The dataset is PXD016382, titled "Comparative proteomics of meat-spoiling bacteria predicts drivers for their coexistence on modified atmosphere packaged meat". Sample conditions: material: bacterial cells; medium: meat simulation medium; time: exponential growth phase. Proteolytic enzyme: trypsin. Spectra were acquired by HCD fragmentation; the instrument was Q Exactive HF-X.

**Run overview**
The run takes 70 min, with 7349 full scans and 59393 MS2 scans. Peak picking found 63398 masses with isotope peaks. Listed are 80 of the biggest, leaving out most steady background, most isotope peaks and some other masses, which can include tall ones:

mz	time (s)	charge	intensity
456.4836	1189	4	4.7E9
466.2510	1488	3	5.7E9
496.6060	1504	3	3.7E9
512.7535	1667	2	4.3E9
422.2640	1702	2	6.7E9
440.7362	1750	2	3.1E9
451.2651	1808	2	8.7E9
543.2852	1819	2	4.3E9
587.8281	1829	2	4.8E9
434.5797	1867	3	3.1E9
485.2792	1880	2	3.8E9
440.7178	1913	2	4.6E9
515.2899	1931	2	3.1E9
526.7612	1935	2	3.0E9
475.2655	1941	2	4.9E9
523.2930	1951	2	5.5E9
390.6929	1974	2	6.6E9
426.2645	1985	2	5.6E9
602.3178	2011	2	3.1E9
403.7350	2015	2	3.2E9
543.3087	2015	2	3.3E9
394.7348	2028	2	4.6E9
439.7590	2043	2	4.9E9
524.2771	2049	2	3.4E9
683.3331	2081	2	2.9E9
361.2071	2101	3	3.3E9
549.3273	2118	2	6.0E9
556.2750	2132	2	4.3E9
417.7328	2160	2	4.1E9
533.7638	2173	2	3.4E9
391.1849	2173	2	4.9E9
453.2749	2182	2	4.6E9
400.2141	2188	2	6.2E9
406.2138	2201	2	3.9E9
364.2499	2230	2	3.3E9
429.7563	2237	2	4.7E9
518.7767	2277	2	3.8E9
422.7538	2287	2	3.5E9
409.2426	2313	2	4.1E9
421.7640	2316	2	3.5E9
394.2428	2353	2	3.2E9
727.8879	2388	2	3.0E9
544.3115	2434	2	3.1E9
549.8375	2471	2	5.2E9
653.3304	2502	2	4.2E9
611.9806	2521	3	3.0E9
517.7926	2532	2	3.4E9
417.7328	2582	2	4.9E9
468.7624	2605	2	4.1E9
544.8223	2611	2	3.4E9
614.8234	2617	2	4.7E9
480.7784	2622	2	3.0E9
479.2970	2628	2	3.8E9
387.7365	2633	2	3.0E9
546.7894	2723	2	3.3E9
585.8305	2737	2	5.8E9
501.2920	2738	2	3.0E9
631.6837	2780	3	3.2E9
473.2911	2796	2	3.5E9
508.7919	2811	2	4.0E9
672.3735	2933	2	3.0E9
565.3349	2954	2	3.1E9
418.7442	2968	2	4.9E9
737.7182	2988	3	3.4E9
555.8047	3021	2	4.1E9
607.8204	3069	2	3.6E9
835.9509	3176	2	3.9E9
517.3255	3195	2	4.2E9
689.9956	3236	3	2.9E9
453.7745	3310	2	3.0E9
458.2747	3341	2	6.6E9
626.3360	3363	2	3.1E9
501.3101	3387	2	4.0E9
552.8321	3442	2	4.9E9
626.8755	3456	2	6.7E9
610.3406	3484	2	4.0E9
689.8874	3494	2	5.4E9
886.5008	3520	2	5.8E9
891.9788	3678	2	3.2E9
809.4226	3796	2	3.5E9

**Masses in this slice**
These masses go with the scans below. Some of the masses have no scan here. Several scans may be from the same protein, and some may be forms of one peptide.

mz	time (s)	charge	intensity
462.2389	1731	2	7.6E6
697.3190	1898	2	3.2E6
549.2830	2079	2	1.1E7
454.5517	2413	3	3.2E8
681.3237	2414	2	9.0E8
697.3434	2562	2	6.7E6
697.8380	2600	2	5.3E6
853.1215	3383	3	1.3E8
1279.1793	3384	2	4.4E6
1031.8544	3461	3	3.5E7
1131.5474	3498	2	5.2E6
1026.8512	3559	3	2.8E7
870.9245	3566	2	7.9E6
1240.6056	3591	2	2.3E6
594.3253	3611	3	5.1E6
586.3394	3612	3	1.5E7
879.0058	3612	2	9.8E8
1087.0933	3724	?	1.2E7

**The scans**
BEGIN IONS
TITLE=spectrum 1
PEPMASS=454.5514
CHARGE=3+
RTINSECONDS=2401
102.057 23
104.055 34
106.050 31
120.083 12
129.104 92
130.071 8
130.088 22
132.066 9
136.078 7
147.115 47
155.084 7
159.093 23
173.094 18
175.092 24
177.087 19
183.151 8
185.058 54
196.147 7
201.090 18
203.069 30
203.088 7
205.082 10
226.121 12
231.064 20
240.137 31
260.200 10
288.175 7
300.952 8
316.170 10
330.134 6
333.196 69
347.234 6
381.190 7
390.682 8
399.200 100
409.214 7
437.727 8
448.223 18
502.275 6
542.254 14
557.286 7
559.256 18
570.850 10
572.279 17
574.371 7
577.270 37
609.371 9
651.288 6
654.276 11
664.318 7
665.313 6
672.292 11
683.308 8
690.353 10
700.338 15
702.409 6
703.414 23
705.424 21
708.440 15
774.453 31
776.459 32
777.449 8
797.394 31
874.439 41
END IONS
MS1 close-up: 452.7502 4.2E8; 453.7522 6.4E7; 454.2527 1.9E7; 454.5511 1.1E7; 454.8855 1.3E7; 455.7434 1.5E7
Best candidate: DDEKPSLEDWK
Certainty: secure, 99%
Protein: D-2-hydroxyacid dehydrogenase (C122C_0985, A0A9Q3SW06)
Identified fragments: y(1)-H2O 129.10, y(2) 333.20, y(1) 147.12, y(7) 874.44, y(4) 577.27, a(2) 203.07, imm(E) 102.06, imm(W) 159.09, y(1)-NH3 130.09, b(2) 231.06, y(4)-H2O 559.26, y(3) 448.22, int PSLED 542.25, b(6)-H2O 654.28, b(6) 672.29, y(2)-NH3 316.17, y(5) 690.35, y(7)++ 437.73, y(9)-H2O++ 557.29

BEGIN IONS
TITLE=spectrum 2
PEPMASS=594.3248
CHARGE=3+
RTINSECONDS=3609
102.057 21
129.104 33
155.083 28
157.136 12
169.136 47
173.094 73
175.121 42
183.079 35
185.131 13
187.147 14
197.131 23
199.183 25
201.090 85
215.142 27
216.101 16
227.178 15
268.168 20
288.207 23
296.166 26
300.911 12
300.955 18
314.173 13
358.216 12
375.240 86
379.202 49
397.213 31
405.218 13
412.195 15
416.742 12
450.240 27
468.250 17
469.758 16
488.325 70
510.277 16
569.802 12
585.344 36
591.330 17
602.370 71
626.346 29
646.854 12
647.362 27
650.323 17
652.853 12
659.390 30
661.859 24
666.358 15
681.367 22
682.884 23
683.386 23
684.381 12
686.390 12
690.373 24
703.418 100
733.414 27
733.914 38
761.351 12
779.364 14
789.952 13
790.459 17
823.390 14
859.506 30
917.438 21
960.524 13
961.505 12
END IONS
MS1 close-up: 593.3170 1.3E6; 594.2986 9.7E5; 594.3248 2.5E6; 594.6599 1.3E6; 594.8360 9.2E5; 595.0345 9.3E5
Best candidate: EALTALAEVGVTNLSLR and an aluminium ion in place of three protons (+23.958 Da), position not fixed by the fragments
Certainty: probable, 90%
Protein: D-2-hydroxyacid dehydrogenase (C122C_0985, A0A9Q3SW06)
Identified fragments: y(6) 703.42, y(3) 375.24, b(2) 201.09, a(2) 173.09, y(5) 602.37, y(4) 488.33, y(1) 175.12, y(5)-NH3 585.34, b(2)-H2O 183.08, b(4)-H2O 397.21, y(8) 859.51, int LT 215.14, b(3)-H2O 296.17, int LT-H2O 197.13, y(2) 288.21, a(1) 102.06, b(5)-H2O 468.25, int TN 216.10, int LT-CO 187.15, b(8) 823.39, b(3) 314.17, int AL 185.13, int AL-CO 157.14, y(3)-NH3 358.22, y(6)-NH3 686.39

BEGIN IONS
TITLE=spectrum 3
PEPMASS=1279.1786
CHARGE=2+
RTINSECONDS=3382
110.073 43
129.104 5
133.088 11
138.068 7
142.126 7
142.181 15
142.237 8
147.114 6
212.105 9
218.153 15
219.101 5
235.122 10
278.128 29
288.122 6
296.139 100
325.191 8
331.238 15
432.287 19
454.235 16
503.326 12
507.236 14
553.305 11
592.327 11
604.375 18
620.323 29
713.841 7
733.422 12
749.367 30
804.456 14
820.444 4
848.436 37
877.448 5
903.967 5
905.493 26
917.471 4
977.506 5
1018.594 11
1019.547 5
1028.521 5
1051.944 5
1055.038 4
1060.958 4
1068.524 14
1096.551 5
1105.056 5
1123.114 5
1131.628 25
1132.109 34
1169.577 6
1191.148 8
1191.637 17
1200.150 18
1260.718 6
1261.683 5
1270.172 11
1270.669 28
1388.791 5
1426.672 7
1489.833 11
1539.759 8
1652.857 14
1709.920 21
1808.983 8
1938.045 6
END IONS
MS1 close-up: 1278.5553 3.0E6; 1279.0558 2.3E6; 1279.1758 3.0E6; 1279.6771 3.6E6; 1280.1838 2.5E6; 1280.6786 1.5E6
Best candidate: SAHPNIEVGYTQELLTAETATLAK
Certainty: secure, 99%
Protein: D-2-hydroxyacid dehydrogenase (C122C_0985, A0A9Q3SW06)
Identified fragments: b(3) 296.14, imm(H) 110.07, b(8) 848.44, b(7) 749.37, b(6) 620.32, b(3)-H2O 278.13, parent-NH3++ 1270.67, y(9) 905.49, y(16) 1709.92, y(4) 432.29, y(6) 604.38, y(22)++ 1200.15, y(22)-NH3++ 1191.64, int PNIE 454.24, y(2) 218.15, y(3) 331.24, y(8) 804.46, b(5) 507.24, b(10) 1068.52, b(15) 1652.86, y(5) 503.33, y(7) 733.42, a(6) 592.33, parent-H2O++ 1270.17, int PNIEV 553.31, y(10) 1018.59, y(14) 1489.83, int HP 235.12, int PN 212.11, y(17) 1808.98, y(22)-H2O++ 1191.15, b(14) 1539.76, int PNI 325.19, b(13) 1426.67, b(13)++ 713.84, y(1) 147.11, y(18) 1938.05, b(11) 1169.58, y(12) 1260.72, b(16)++ 877.45, y(13) 1388.79, b(17)-H2O++ 903.97, y(1)-H2O 129.10, b(21)-H2O++ 1105.06, b(18)++ 977.51, a(8) 820.44

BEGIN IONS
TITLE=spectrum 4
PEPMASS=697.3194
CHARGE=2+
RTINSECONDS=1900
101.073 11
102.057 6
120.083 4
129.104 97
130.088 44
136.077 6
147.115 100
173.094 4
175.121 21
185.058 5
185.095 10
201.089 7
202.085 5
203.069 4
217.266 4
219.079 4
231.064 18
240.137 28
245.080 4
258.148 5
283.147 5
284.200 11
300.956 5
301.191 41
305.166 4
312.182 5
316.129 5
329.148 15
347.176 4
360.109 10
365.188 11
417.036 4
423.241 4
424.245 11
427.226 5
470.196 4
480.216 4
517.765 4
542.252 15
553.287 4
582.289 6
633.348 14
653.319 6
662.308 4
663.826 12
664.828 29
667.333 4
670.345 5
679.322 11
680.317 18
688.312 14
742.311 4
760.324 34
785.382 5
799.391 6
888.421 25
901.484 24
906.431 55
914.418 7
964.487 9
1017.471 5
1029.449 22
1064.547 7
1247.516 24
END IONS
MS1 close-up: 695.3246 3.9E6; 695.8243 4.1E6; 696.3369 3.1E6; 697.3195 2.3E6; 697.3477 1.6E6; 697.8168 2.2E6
Relative to scan 1, this peptide measures about 31.99 Da heavier. Shared peaks include scan 1's b(2) and y(1). Moved by the same mass: scan 1's y(2) to 365.19, y(3) to 480.22, y(7) to 906.43.
Best candidate: DDEKPSLEDW[Dioxidation]K
Certainty: probable, 90%
Protein: D-2-hydroxyacid dehydrogenase (C122C_0985, A0A9Q3SW06)
Identified fragments: y(1) 147.12, y(1)-H2O 129.10, y(7) 906.43, y(1)-NH3 130.09, int PSLEDW[Dioxidation] 760.32, y(7)-H2O 888.42, b(10) 1247.52, b(9) 1029.45, b(2) 231.06, int PSLED 542.25, parent-H2O++ 688.31, y(2) 365.19, b(3) 360.11, b(8) 914.42, imm(E) 102.06, y(9)++ 582.29, int PSLE 427.23, b(7) 785.38, y(2)-H2O 347.18, y(3) 480.22, a(2) 203.07, b(4)-H2O 470.20, y(8)++ 517.77

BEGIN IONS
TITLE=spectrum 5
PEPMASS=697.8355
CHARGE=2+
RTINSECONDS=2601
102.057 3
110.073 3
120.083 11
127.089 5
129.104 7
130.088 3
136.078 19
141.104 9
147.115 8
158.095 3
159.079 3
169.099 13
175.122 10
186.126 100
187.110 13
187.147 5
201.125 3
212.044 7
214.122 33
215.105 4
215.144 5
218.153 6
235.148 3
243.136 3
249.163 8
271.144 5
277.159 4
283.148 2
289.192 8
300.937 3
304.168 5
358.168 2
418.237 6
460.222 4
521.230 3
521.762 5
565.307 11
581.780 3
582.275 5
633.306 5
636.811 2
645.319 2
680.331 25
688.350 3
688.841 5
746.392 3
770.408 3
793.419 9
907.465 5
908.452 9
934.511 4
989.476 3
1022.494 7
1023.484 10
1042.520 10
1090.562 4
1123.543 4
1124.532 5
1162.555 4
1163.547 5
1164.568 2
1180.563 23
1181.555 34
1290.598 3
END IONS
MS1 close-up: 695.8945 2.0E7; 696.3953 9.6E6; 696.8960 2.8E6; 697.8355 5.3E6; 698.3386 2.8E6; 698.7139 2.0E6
Best candidate: NVGTDN[Deamidated]IDFEAAK
Certainty: uncertain, 55%
Other possibilities: NVGTDNIDFEAAK with an M+1 precursor [outside chance, 35%]; N[Deamidated]VGTDNIDFEAAK [outside chance, 5%]
Protein: D-2-hydroxyacid dehydrogenase (C122C_0985, A0A9Q3SW06)
Identified fragments, assuming the first: a(2) 186.13, y(11) 1181.56, b(2) 214.12, y(6) 680.33, imm(F) 120.08, y(5) 565.31, y(9) 1023.48, y(8) 908.45, y(7) 793.42, y(1) 147.12, y(3) 289.19, y(1)-H2O 129.10, y(4) 418.24, y(2) 218.15, y(10) 1124.53, y(11)-H2O++ 582.28, y(11)-H2O 1163.55, b(3) 271.14, int GT 159.08, y(1)-NH3 130.09, imm(E) 102.06, y(2)-NH3 201.13

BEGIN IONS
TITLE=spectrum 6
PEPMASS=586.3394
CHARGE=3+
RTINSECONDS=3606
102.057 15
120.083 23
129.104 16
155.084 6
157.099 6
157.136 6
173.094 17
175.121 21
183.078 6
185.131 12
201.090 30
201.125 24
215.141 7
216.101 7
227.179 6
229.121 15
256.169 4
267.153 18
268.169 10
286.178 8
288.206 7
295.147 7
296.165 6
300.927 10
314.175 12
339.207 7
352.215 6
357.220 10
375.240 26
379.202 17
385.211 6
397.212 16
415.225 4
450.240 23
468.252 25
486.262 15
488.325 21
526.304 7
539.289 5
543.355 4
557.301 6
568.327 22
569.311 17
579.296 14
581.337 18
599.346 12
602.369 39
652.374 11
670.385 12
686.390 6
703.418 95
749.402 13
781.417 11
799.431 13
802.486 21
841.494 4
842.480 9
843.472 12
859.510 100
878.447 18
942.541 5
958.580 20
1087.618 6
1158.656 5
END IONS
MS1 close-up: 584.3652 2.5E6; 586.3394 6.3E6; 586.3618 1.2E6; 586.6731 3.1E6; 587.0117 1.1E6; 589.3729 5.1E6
Against scan 2, this peptide measures about 23.96 Da lighter. The peaks in common include scan 2's b(3), y(1), y(2), y(3), y(4), y(5), y(6) and y(8). Moved by the same mass: that scan's b(8) to 799.43.
Best candidate: EALTALAEVGVTNLSLR
Certainty: secure, 99%
Protein: D-2-hydroxyacid dehydrogenase (C122C_0985, A0A9Q3SW06)
Identified fragments: y(8) 859.51, y(6) 703.42, y(5) 602.37, b(2) 201.09, y(3) 375.24, b(5)-H2O 468.25, int VT 201.13, y(4) 488.33, y(7) 802.49, y(1) 175.12, y(9) 958.58, b(6)-H2O 581.34, a(2) 173.09, int VG-CO 129.10, b(4)-H2O 397.21, b(5) 486.26, a(1) 102.06, int EV 229.12, b(8) 799.43, b(6) 599.35, b(7) 670.39, b(3) 314.18, int AL 185.13, b(7)-H2O 652.37, b(8)-H2O 781.42, int ALTA 357.22, y(8)-NH3 842.48, a(3) 286.18, int TN 216.10, int LT 215.14, y(2) 288.21, int AL-CO 157.14, int ALAE 385.21, b(2)-H2O 183.08, b(3)-H2O 296.17, y(6)-NH3 686.39, y(6)++ 352.22, y(10) 1087.62, int VG 157.10, y(11) 1158.66, b(4) 415.23, y(8)-H2O 841.49, int ALA 256.17

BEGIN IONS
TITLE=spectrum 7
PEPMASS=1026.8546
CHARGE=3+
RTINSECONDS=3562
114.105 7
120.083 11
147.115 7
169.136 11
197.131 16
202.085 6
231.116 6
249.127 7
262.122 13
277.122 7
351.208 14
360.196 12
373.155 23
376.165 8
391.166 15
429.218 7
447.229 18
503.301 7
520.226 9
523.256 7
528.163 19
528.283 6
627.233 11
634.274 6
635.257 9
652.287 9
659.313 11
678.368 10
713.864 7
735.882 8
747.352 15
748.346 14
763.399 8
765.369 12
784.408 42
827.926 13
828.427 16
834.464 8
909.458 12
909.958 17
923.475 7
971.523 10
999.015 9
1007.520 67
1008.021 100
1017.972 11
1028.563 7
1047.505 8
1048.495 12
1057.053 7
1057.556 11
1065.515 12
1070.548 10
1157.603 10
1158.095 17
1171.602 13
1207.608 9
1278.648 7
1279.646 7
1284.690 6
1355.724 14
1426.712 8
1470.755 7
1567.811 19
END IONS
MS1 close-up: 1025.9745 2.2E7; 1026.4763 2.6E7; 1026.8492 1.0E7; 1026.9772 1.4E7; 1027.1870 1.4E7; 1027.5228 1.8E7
Best candidate: EFNFNISNVPVYSPN[Deamidated]AIAEHSMIQLSR
Certainty: secure, 99%
Protein: D-2-hydroxyacid dehydrogenase (C122C_0985, A0A9Q3SW06)
Identified fragments: y(18)++ 13C 1008.02, y(18)++ 1007.52, y(14)++ 784.41, b(3)-H2O 373.16, y(14) 1567.81, int PVYS 447.23, y(21)++ 13C 1158.10, y(16)++ 13C 909.96, y(15)++ 13C 828.43, int VP 197.13, b(6)-H2O 747.35, b(3) 391.17, y(12) 1355.72, b(6)-NH3 748.35, int FN 262.12, y(15)++ 827.93, y(10) 1171.60, b(9) 1065.52, y(16)++ 909.46, b(9)-NH3 1048.50, int PVY 360.20, b(6) 765.37, imm(F) 120.08, int VP-CO 169.14, y(19)++ 13C 1057.56, int PVYSPN[Deamidated] 659.31, y(21)++ 1157.60, y(8) 971.52, y(12)++ 678.37, y(18)-NH3++ 999.02, b(4)-H2O 520.23, b(5)-NH3 635.26, b(5) 652.29, b(9)-H2O 1047.51, y(7) 834.46, y(13)++ 735.88, int NFN 376.17, y(4) 503.30, int NISN 429.22, a(2) 249.13, b(2) 277.12, y(13) 1470.76, y(19)++ 1057.05, b(5)-H2O 634.27, y(11) 1284.69, int SN 202.09

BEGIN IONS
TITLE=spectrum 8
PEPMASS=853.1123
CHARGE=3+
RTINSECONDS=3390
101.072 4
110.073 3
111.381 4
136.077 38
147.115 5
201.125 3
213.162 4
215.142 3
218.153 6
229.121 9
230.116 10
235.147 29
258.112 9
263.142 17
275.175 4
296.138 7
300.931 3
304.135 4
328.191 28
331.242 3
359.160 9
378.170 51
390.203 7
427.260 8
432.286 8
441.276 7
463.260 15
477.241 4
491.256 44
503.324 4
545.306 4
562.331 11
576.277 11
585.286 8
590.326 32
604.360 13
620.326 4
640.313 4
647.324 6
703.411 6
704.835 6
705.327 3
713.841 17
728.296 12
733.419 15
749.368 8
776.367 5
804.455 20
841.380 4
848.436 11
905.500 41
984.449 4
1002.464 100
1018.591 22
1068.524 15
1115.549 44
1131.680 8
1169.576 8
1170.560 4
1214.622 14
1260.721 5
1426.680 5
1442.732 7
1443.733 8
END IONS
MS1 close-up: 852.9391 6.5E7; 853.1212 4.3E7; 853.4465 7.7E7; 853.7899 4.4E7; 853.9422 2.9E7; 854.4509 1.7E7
Same neutral mass as scan 3, at another charge and at about the same time. The peaks in common include scan 3's y(3), y(4), y(5), y(7), y(8), y(9), y(10) and y(12).
Best candidate: SAHPNIEVGYTQELLTAETATLAK
Certainty: probable, 90%
Protein: D-2-hydroxyacid dehydrogenase (C122C_0985, A0A9Q3SW06)
Identified fragments: y(9) 905.50, imm(Y) 136.08, y(10) 1018.59, y(8) 804.46, b(13)++ 713.84, b(10) 1068.52, y(7) 733.42, b(8) 848.44, int TQE 359.16, b(7) 749.37, y(4) 432.29, b(11) 1169.58, y(11) 1131.68, b(11)++ 585.29, b(3) 296.14, y(2) 218.15, b(13)-H2O++ 704.84, y(12) 1260.72, y(1) 147.12, b(13) 1426.68, y(5) 503.32, b(12)-H2O++ 640.31, b(6) 620.33, imm(Q) 101.07, y(2)-NH3 201.13, imm(H) 110.07, y(3) 331.24, b(13)-NH3++ 705.33

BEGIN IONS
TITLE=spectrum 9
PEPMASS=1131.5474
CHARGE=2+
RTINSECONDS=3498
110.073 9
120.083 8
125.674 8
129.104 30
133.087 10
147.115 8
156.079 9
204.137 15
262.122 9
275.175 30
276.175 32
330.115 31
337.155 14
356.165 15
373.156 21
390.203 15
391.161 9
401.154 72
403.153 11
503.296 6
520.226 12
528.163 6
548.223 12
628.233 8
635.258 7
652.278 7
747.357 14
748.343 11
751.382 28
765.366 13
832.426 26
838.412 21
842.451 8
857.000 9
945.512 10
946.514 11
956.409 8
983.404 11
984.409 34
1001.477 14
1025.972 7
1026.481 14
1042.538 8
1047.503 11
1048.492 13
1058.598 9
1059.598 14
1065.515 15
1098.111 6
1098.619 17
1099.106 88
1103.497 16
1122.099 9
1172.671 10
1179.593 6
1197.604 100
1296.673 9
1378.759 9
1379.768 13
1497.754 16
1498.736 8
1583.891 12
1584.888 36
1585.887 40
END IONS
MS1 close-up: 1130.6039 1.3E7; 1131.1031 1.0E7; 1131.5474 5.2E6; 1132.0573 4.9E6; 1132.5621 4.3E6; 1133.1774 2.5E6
Compared with scan 7, this peptide measures about 816.46 Da lighter. Shared peaks include that scan's b(3), b(5), b(6) and b(9).
Best candidate: EFNFNISNVPVYSPNAIAEH
Certainty: probable, 90%
Protein: D-2-hydroxyacid dehydrogenase (C122C_0985, A0A9Q3SW06)
Identified fragments: y(11) 1197.60, y(7) 751.38, y(8) 838.41, b(3)-H2O 373.16, y(14) 1497.75, b(9) 1065.52, y(3) 356.17, y(9) 1001.48, b(6)-H2O 747.36, b(9)-NH3 1048.49, b(6) 765.37, b(4)-H2O 520.23, b(9)-H2O 1047.50, b(6)-NH3 748.34, b(3) 391.16, y(12) 1296.67, imm(H) 110.07, y(1) 156.08, imm(F) 120.08, b(5) 652.28, b(5)-NH3 635.26, y(11)-H2O 1179.59

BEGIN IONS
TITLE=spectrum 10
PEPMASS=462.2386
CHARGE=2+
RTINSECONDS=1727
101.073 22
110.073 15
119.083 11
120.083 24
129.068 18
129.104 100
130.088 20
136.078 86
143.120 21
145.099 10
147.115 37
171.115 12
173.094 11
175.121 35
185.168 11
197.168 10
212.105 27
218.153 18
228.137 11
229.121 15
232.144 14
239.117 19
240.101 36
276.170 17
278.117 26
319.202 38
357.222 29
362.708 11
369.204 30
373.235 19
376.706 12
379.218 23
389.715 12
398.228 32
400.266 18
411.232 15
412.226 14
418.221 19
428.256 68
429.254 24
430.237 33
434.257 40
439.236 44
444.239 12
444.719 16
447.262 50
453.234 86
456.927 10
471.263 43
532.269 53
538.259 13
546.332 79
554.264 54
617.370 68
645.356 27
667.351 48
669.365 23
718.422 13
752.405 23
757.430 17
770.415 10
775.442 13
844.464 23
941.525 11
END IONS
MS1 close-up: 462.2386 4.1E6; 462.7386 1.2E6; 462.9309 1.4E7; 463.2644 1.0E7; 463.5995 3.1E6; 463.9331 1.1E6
Best candidate: QQLDYTR
Certainty: secure, 99%
Protein: D-2-hydroxyacid dehydrogenase (C122C_0985, A0A9Q3SW06)
Identified fragments: parent-H2O++ 453.23, imm(Y) 136.08, y(4) 554.26, y(5) 667.35, y(3) 439.24, b(2)-NH3 240.10, y(1) 175.12, a(1) 101.07, b(2)-H2O 239.12, y(2) 276.17

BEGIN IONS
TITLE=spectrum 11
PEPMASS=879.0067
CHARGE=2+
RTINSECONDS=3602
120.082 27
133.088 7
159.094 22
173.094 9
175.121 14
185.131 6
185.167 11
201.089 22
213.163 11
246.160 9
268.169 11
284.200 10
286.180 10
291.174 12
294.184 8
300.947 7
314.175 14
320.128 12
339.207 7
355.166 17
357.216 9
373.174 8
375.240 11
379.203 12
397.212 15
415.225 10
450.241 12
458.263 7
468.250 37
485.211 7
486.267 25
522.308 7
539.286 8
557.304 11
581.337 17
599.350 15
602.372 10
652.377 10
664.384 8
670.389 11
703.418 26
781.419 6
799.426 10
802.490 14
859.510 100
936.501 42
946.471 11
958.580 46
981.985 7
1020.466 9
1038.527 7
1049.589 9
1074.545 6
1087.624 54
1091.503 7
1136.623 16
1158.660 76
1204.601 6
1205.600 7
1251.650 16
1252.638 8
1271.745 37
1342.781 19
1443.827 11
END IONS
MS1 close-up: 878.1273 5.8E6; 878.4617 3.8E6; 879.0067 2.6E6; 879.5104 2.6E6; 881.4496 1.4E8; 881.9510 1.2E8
The same neutral mass as scan 6, at another charge and at about the same time. Recurring here: scan 6's y(3), y(5), y(6), y(7), y(8), y(9), y(10) and y(11).
Best candidate: EALTALAEVGVTNLSLR
Certainty: secure, 99%
Protein: D-2-hydroxyacid dehydrogenase (C122C_0985, A0A9Q3SW06)
Identified fragments: y(8) 859.51, y(11) 1158.66, y(10) 1087.62, y(9) 958.58, y(12) 1271.75, b(5)-H2O 468.25, y(6) 703.42, b(5) 486.27, b(2) 201.09, y(13) 1342.78, b(6)-H2O 581.34, b(6) 599.35, b(4)-H2O 397.21, b(3) 314.18, y(1) 175.12, y(7) 802.49, y(3) 375.24, y(14) 1443.83, b(7) 670.39, a(3) 286.18, b(8) 799.43, y(5) 602.37, b(7)-H2O 652.38, b(4) 415.23, int ALTA 357.22, a(2) 173.09, b(8)-H2O 781.42, int AL 185.13
Another precursor seems to contribute: DGFWDSLGSQAAYIAR (2+, m/z 878.93): y(2) 246.16, b(3) 320.13, y(4) 522.31, y(6) 664.38, y(9) 936.50, y(10) 1049.59, y(11) 1136.62, y(12) 1251.65

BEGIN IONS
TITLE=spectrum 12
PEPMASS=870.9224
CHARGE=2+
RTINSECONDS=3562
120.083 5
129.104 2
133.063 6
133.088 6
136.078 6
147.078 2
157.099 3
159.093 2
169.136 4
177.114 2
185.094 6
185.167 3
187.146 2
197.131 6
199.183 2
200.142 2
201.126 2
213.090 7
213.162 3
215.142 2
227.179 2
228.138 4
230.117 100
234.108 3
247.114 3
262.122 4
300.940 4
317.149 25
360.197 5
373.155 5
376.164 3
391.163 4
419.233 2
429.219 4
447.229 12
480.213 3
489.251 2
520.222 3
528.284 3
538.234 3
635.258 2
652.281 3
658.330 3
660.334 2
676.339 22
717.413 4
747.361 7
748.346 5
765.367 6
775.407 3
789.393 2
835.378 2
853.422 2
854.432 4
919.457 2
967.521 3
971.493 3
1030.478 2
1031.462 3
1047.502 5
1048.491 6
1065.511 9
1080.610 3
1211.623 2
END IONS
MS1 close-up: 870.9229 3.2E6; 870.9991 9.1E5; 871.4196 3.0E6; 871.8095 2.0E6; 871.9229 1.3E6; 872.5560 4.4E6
Compared with scan 9, this peptide measures about 521.25 Da lighter. The peaks in common include that scan's b(3), b(5), b(6) and b(9). Moved by the same mass: scan 9's y(11) to 676.34 (y(6) here), y(12) to 775.41 (y(7) here).
Best candidate: EFNFNISNVPVYSPN
Certainty: secure, 99%
Protein: D-2-hydroxyacid dehydrogenase (C122C_0985, A0A9Q3SW06)
Identified fragments: y(2) 230.12, y(3) 317.15, y(6) 676.34, int PVYS 447.23, b(9) 1065.51, b(6)-H2O 747.36, y(2)-NH3 213.09, imm(Y) 136.08, b(9)-NH3 1048.49, b(6) 765.37, int VP 197.13, int SP 185.09, y(1) 133.06, int PVY 360.20, b(3)-H2O 373.16, imm(F) 120.08, b(9)-H2O 1047.50, b(6)-NH3 748.35, int VP-CO 169.14, int FN 262.12, int NI 228.14, b(3) 391.16, y(6)-H2O 658.33, int SP-CO 157.10, y(4) 480.21, b(5) 652.28, b(4) 538.23, int NFN 376.16, y(7) 775.41, b(4)-H2O 520.22, int IS 201.13, int NI-CO 200.14, int NFNI 489.25, b(5)-NH3 635.26, b(7)-NH3 835.38

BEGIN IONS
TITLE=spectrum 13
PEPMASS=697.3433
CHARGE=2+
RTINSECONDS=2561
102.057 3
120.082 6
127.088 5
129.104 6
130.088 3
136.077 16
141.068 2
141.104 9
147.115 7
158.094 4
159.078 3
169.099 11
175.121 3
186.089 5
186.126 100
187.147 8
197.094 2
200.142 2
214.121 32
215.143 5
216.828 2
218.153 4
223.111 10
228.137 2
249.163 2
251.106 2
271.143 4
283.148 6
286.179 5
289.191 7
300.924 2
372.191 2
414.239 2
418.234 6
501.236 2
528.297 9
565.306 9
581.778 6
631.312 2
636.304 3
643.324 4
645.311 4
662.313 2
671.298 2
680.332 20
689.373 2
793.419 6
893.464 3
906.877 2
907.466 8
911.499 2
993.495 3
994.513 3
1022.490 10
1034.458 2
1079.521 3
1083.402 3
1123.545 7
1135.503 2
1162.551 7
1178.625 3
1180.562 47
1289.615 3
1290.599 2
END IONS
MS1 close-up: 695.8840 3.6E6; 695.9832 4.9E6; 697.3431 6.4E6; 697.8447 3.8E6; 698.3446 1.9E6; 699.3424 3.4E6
Best candidate: NVGTDNIDFEAAK
Certainty: secure, 99%
Protein: D-2-hydroxyacid dehydrogenase (C122C_0985, A0A9Q3SW06)
Identified fragments: a(2) 186.13, y(11) 1180.56, b(2) 214.12, y(6) 680.33, y(9) 1022.49, y(5) 565.31, y(8) 907.47, y(1) 147.12, y(3) 289.19, y(10) 1123.55, y(11)-H2O 1162.55, y(7) 793.42, y(1)-H2O 129.10, y(4) 418.23, imm(F) 120.08, y(11)-H2O++ 581.78, y(2) 218.15, b(3) 271.14, int GT 159.08, y(1)-NH3 130.09, imm(E) 102.06, y(2)-H2O 200.14, b(2)-NH3 197.09, int GT-H2O 141.07, int NI 228.14, y(12)-H2O++ 631.31, b(4) 372.19

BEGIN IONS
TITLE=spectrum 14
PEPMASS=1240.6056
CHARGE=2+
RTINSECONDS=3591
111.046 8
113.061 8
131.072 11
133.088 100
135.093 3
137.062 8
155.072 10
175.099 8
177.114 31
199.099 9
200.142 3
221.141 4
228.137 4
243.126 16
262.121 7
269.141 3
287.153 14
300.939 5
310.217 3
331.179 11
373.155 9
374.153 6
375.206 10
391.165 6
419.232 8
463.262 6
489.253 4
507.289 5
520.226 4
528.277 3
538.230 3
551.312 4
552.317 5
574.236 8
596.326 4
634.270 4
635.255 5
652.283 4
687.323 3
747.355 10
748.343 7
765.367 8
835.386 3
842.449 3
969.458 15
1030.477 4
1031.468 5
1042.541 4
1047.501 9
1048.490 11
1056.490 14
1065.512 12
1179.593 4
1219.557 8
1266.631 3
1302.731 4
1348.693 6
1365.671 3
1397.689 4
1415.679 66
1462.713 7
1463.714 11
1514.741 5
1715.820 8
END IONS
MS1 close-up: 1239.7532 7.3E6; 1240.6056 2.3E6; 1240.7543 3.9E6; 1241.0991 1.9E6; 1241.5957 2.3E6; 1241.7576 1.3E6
Against scan 9, the neutral mass is about 218.12 Da heavier. The peaks in common include scan 9's b(3), b(5), b(6) and b(9).
Best candidate: EFNFNISNVPVYSPNAIAEHSM
Certainty: secure, 99%
Protein: D-2-hydroxyacid dehydrogenase (C122C_0985, A0A9Q3SW06)
Identified fragments: y(13) 1415.68, y(9) 969.46, y(10) 1056.49, b(9) 1065.51, b(9)-NH3 1048.49, int FNI 375.21, b(6)-H2O 747.36, b(9)-H2O 1047.50, b(3)-H2O 373.16, y(5) 574.24, b(6) 765.37, y(11) 1219.56, y(16) 1715.82, b(6)-NH3 748.34, y(3) 374.15, b(3) 391.17, b(5)-NH3 635.26, y(14) 1514.74, b(4)-H2O 520.23, b(5) 652.28, int NFNI 489.25, b(5)-H2O 634.27, y(6) 687.32, b(4) 538.23

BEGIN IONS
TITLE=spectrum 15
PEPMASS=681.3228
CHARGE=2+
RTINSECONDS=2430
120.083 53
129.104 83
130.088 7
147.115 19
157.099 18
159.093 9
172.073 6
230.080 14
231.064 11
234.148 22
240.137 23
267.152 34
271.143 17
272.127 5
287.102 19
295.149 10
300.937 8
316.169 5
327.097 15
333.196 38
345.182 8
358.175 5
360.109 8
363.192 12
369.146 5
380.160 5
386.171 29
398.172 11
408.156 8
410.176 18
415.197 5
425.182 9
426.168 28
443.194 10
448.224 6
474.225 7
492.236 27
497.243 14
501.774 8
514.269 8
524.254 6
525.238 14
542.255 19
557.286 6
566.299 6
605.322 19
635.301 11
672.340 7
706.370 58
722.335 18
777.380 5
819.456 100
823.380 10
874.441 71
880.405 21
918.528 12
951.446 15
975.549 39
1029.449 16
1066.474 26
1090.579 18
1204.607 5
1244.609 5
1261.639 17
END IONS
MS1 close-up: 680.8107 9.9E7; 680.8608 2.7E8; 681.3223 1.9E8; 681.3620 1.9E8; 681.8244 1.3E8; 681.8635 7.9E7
The same neutral mass as scan 1, in a different charge state and at about the same time. Recurring here: that scan's b(2), y(1), y(2), y(3) and y(7).
Best candidate: DDEKPSLEDWK
Certainty: secure, 99%
Protein: D-2-hydroxyacid dehydrogenase (C122C_0985, A0A9Q3SW06)
Identified fragments: y(1)-H2O 129.10, y(7) 874.44, y(2) 333.20, y(1) 147.12, b(9) 1029.45, b(2) 231.06, imm(W) 159.09, b(3) 360.11, y(8)++ 501.77, y(1)-NH3 130.09, y(5)-H2O 672.34, y(9)++ 566.30, y(3) 448.22, y(9)-H2O++ 557.29, y(6) 777.38, y(2)-NH3 316.17
Another precursor seems to contribute: FFDAGTSGGMSGAR (2+, m/z 680.81): b(2) 295.15, b(3) 410.18, y(7) 635.30, y(8) 722.34, y(9) 823.38, y(10) 880.41, y(11) 951.45, y(12) 1066.47

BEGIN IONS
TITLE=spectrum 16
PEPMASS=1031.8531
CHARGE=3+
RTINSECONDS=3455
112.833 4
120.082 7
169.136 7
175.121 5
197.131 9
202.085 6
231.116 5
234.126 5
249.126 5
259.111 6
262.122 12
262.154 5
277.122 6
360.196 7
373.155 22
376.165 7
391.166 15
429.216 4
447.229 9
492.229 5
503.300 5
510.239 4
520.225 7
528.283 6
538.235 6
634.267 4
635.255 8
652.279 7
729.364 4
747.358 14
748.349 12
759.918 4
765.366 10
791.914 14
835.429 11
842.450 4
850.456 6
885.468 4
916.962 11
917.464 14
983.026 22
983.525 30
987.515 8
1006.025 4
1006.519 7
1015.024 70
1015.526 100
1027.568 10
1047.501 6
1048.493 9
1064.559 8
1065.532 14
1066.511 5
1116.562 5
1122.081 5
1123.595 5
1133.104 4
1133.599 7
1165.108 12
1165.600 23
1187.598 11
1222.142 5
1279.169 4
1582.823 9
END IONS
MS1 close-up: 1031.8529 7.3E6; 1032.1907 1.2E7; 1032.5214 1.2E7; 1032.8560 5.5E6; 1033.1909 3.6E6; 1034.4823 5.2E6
Against scan 7, this peptide measures about 15.00 Da heavier. The peaks in common include that scan's b(2), b(3), b(5), b(6) and y(4). Shifted by that mass, divided by the ion's charge: scan 7's y(14) to 1582.82, y(14)++ to 791.91, y(15)++ to 835.43, y(16)++ to 916.96, y(18)++ to 1015.02.
Best candidate: EFNFNISNVPVYSPNAIAEHSM[Oxidation]IQLSR
Certainty: secure, 99%
Protein: D-2-hydroxyacid dehydrogenase (C122C_0985, A0A9Q3SW06)
Identified fragments: y(18)++ 13C 1015.53, y(18)++ 1015.02, y(18)-CH4SO++ 13C 983.53, y(21)++ 13C 1165.60, y(18)-CH4SO++ 983.03, b(3)-H2O 373.16, b(3) 391.17, y(14)++ 791.91, y(16)++ 13C 917.46, b(6)-H2O 747.36, y(21)++ 1165.11, int FN 262.12, y(15)++ 835.43, y(10) 1187.60, y(16)++ 916.96, b(6) 765.37, b(9)-NH3 1048.49, int PVYS 447.23, y(14) 1582.82, int VP 197.13, y(19)++ 1064.56, b(5)-NH3 635.26, y(8) 987.52, y(21)-CH4SO++ 13C 1133.60, b(4)-H2O 520.23, y(18)-NH3++ 1006.52, int NFN 376.17, b(5) 652.28, imm(F) 120.08, int VP-CO 169.14, int PVY 360.20, int SN 202.09, b(9)-H2O 1047.50, b(4) 538.24, b(2) 277.12, b(2)-H2O 259.11, y(7) 850.46, a(2) 249.13, y(2) 262.15, y(9) 1116.56, y(1) 175.12, int FN-CO 234.13, y(4) 503.30, y(10)-CH4SO 1123.60, b(5)-H2O 634.27, y(14)-CH4SO++ 759.92, int NISN 429.22, y(18)-H2O++ 1006.03, y(21)-CH4SO++ 1133.10, a(4) 510.24

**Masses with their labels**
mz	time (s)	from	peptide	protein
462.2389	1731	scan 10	QQLDYTR	D-2-hydroxyacid dehydrogenase (A0A9Q3SW06)
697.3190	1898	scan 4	DDEKPSLEDW[Dioxidation]K	D-2-hydroxyacid dehydrogenase (A0A9Q3SW06)
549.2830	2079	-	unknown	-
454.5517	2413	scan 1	DDEKPSLEDWK	D-2-hydroxyacid dehydrogenase (A0A9Q3SW06)
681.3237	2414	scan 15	DDEKPSLEDWK	D-2-hydroxyacid dehydrogenase (A0A9Q3SW06)
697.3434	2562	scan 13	NVGTDNIDFEAAK	D-2-hydroxyacid dehydrogenase (A0A9Q3SW06)
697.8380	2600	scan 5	NVGTDN[Deamidated]IDFEAAK (modification uncertain)	D-2-hydroxyacid dehydrogenase (A0A9Q3SW06)
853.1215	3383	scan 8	SAHPNIEVGYTQELLTAETATLAK	D-2-hydroxyacid dehydrogenase (A0A9Q3SW06)
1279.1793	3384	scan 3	SAHPNIEVGYTQELLTAETATLAK	D-2-hydroxyacid dehydrogenase (A0A9Q3SW06)
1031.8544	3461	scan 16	EFNFNISNVPVYSPNAIAEHSM[Oxidation]IQLSR	D-2-hydroxyacid dehydrogenase (A0A9Q3SW06)
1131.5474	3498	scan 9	EFNFNISNVPVYSPNAIAEH	D-2-hydroxyacid dehydrogenase (A0A9Q3SW06)
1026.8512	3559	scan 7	EFNFNISNVPVYSPN[Deamidated]AIAEHSMIQLSR	D-2-hydroxyacid dehydrogenase (A0A9Q3SW06)
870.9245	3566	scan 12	EFNFNISNVPVYSPN	D-2-hydroxyacid dehydrogenase (A0A9Q3SW06)
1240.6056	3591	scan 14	EFNFNISNVPVYSPNAIAEHSM	D-2-hydroxyacid dehydrogenase (A0A9Q3SW06)
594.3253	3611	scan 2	EALTALAEVGVTNLSLR with an aluminium ion in place of three protons (+23.958 Da); the site is not settled	D-2-hydroxyacid dehydrogenase (A0A9Q3SW06)
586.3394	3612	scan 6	EALTALAEVGVTNLSLR	D-2-hydroxyacid dehydrogenase (A0A9Q3SW06)
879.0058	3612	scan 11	EALTALAEVGVTNLSLR	D-2-hydroxyacid dehydrogenase (A0A9Q3SW06)
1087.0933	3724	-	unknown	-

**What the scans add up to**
- Scans 1, 2, 3, 4, 5, 6, 7, 8, 9, 10, 11, 12, 13, 14, 15 and 16: 9 peptides of D-2-hydroxyacid dehydrogenase (C122C_0985, A0A9Q3SW06). These scans cover residues 10-44 and 53-116 of its 331 residues.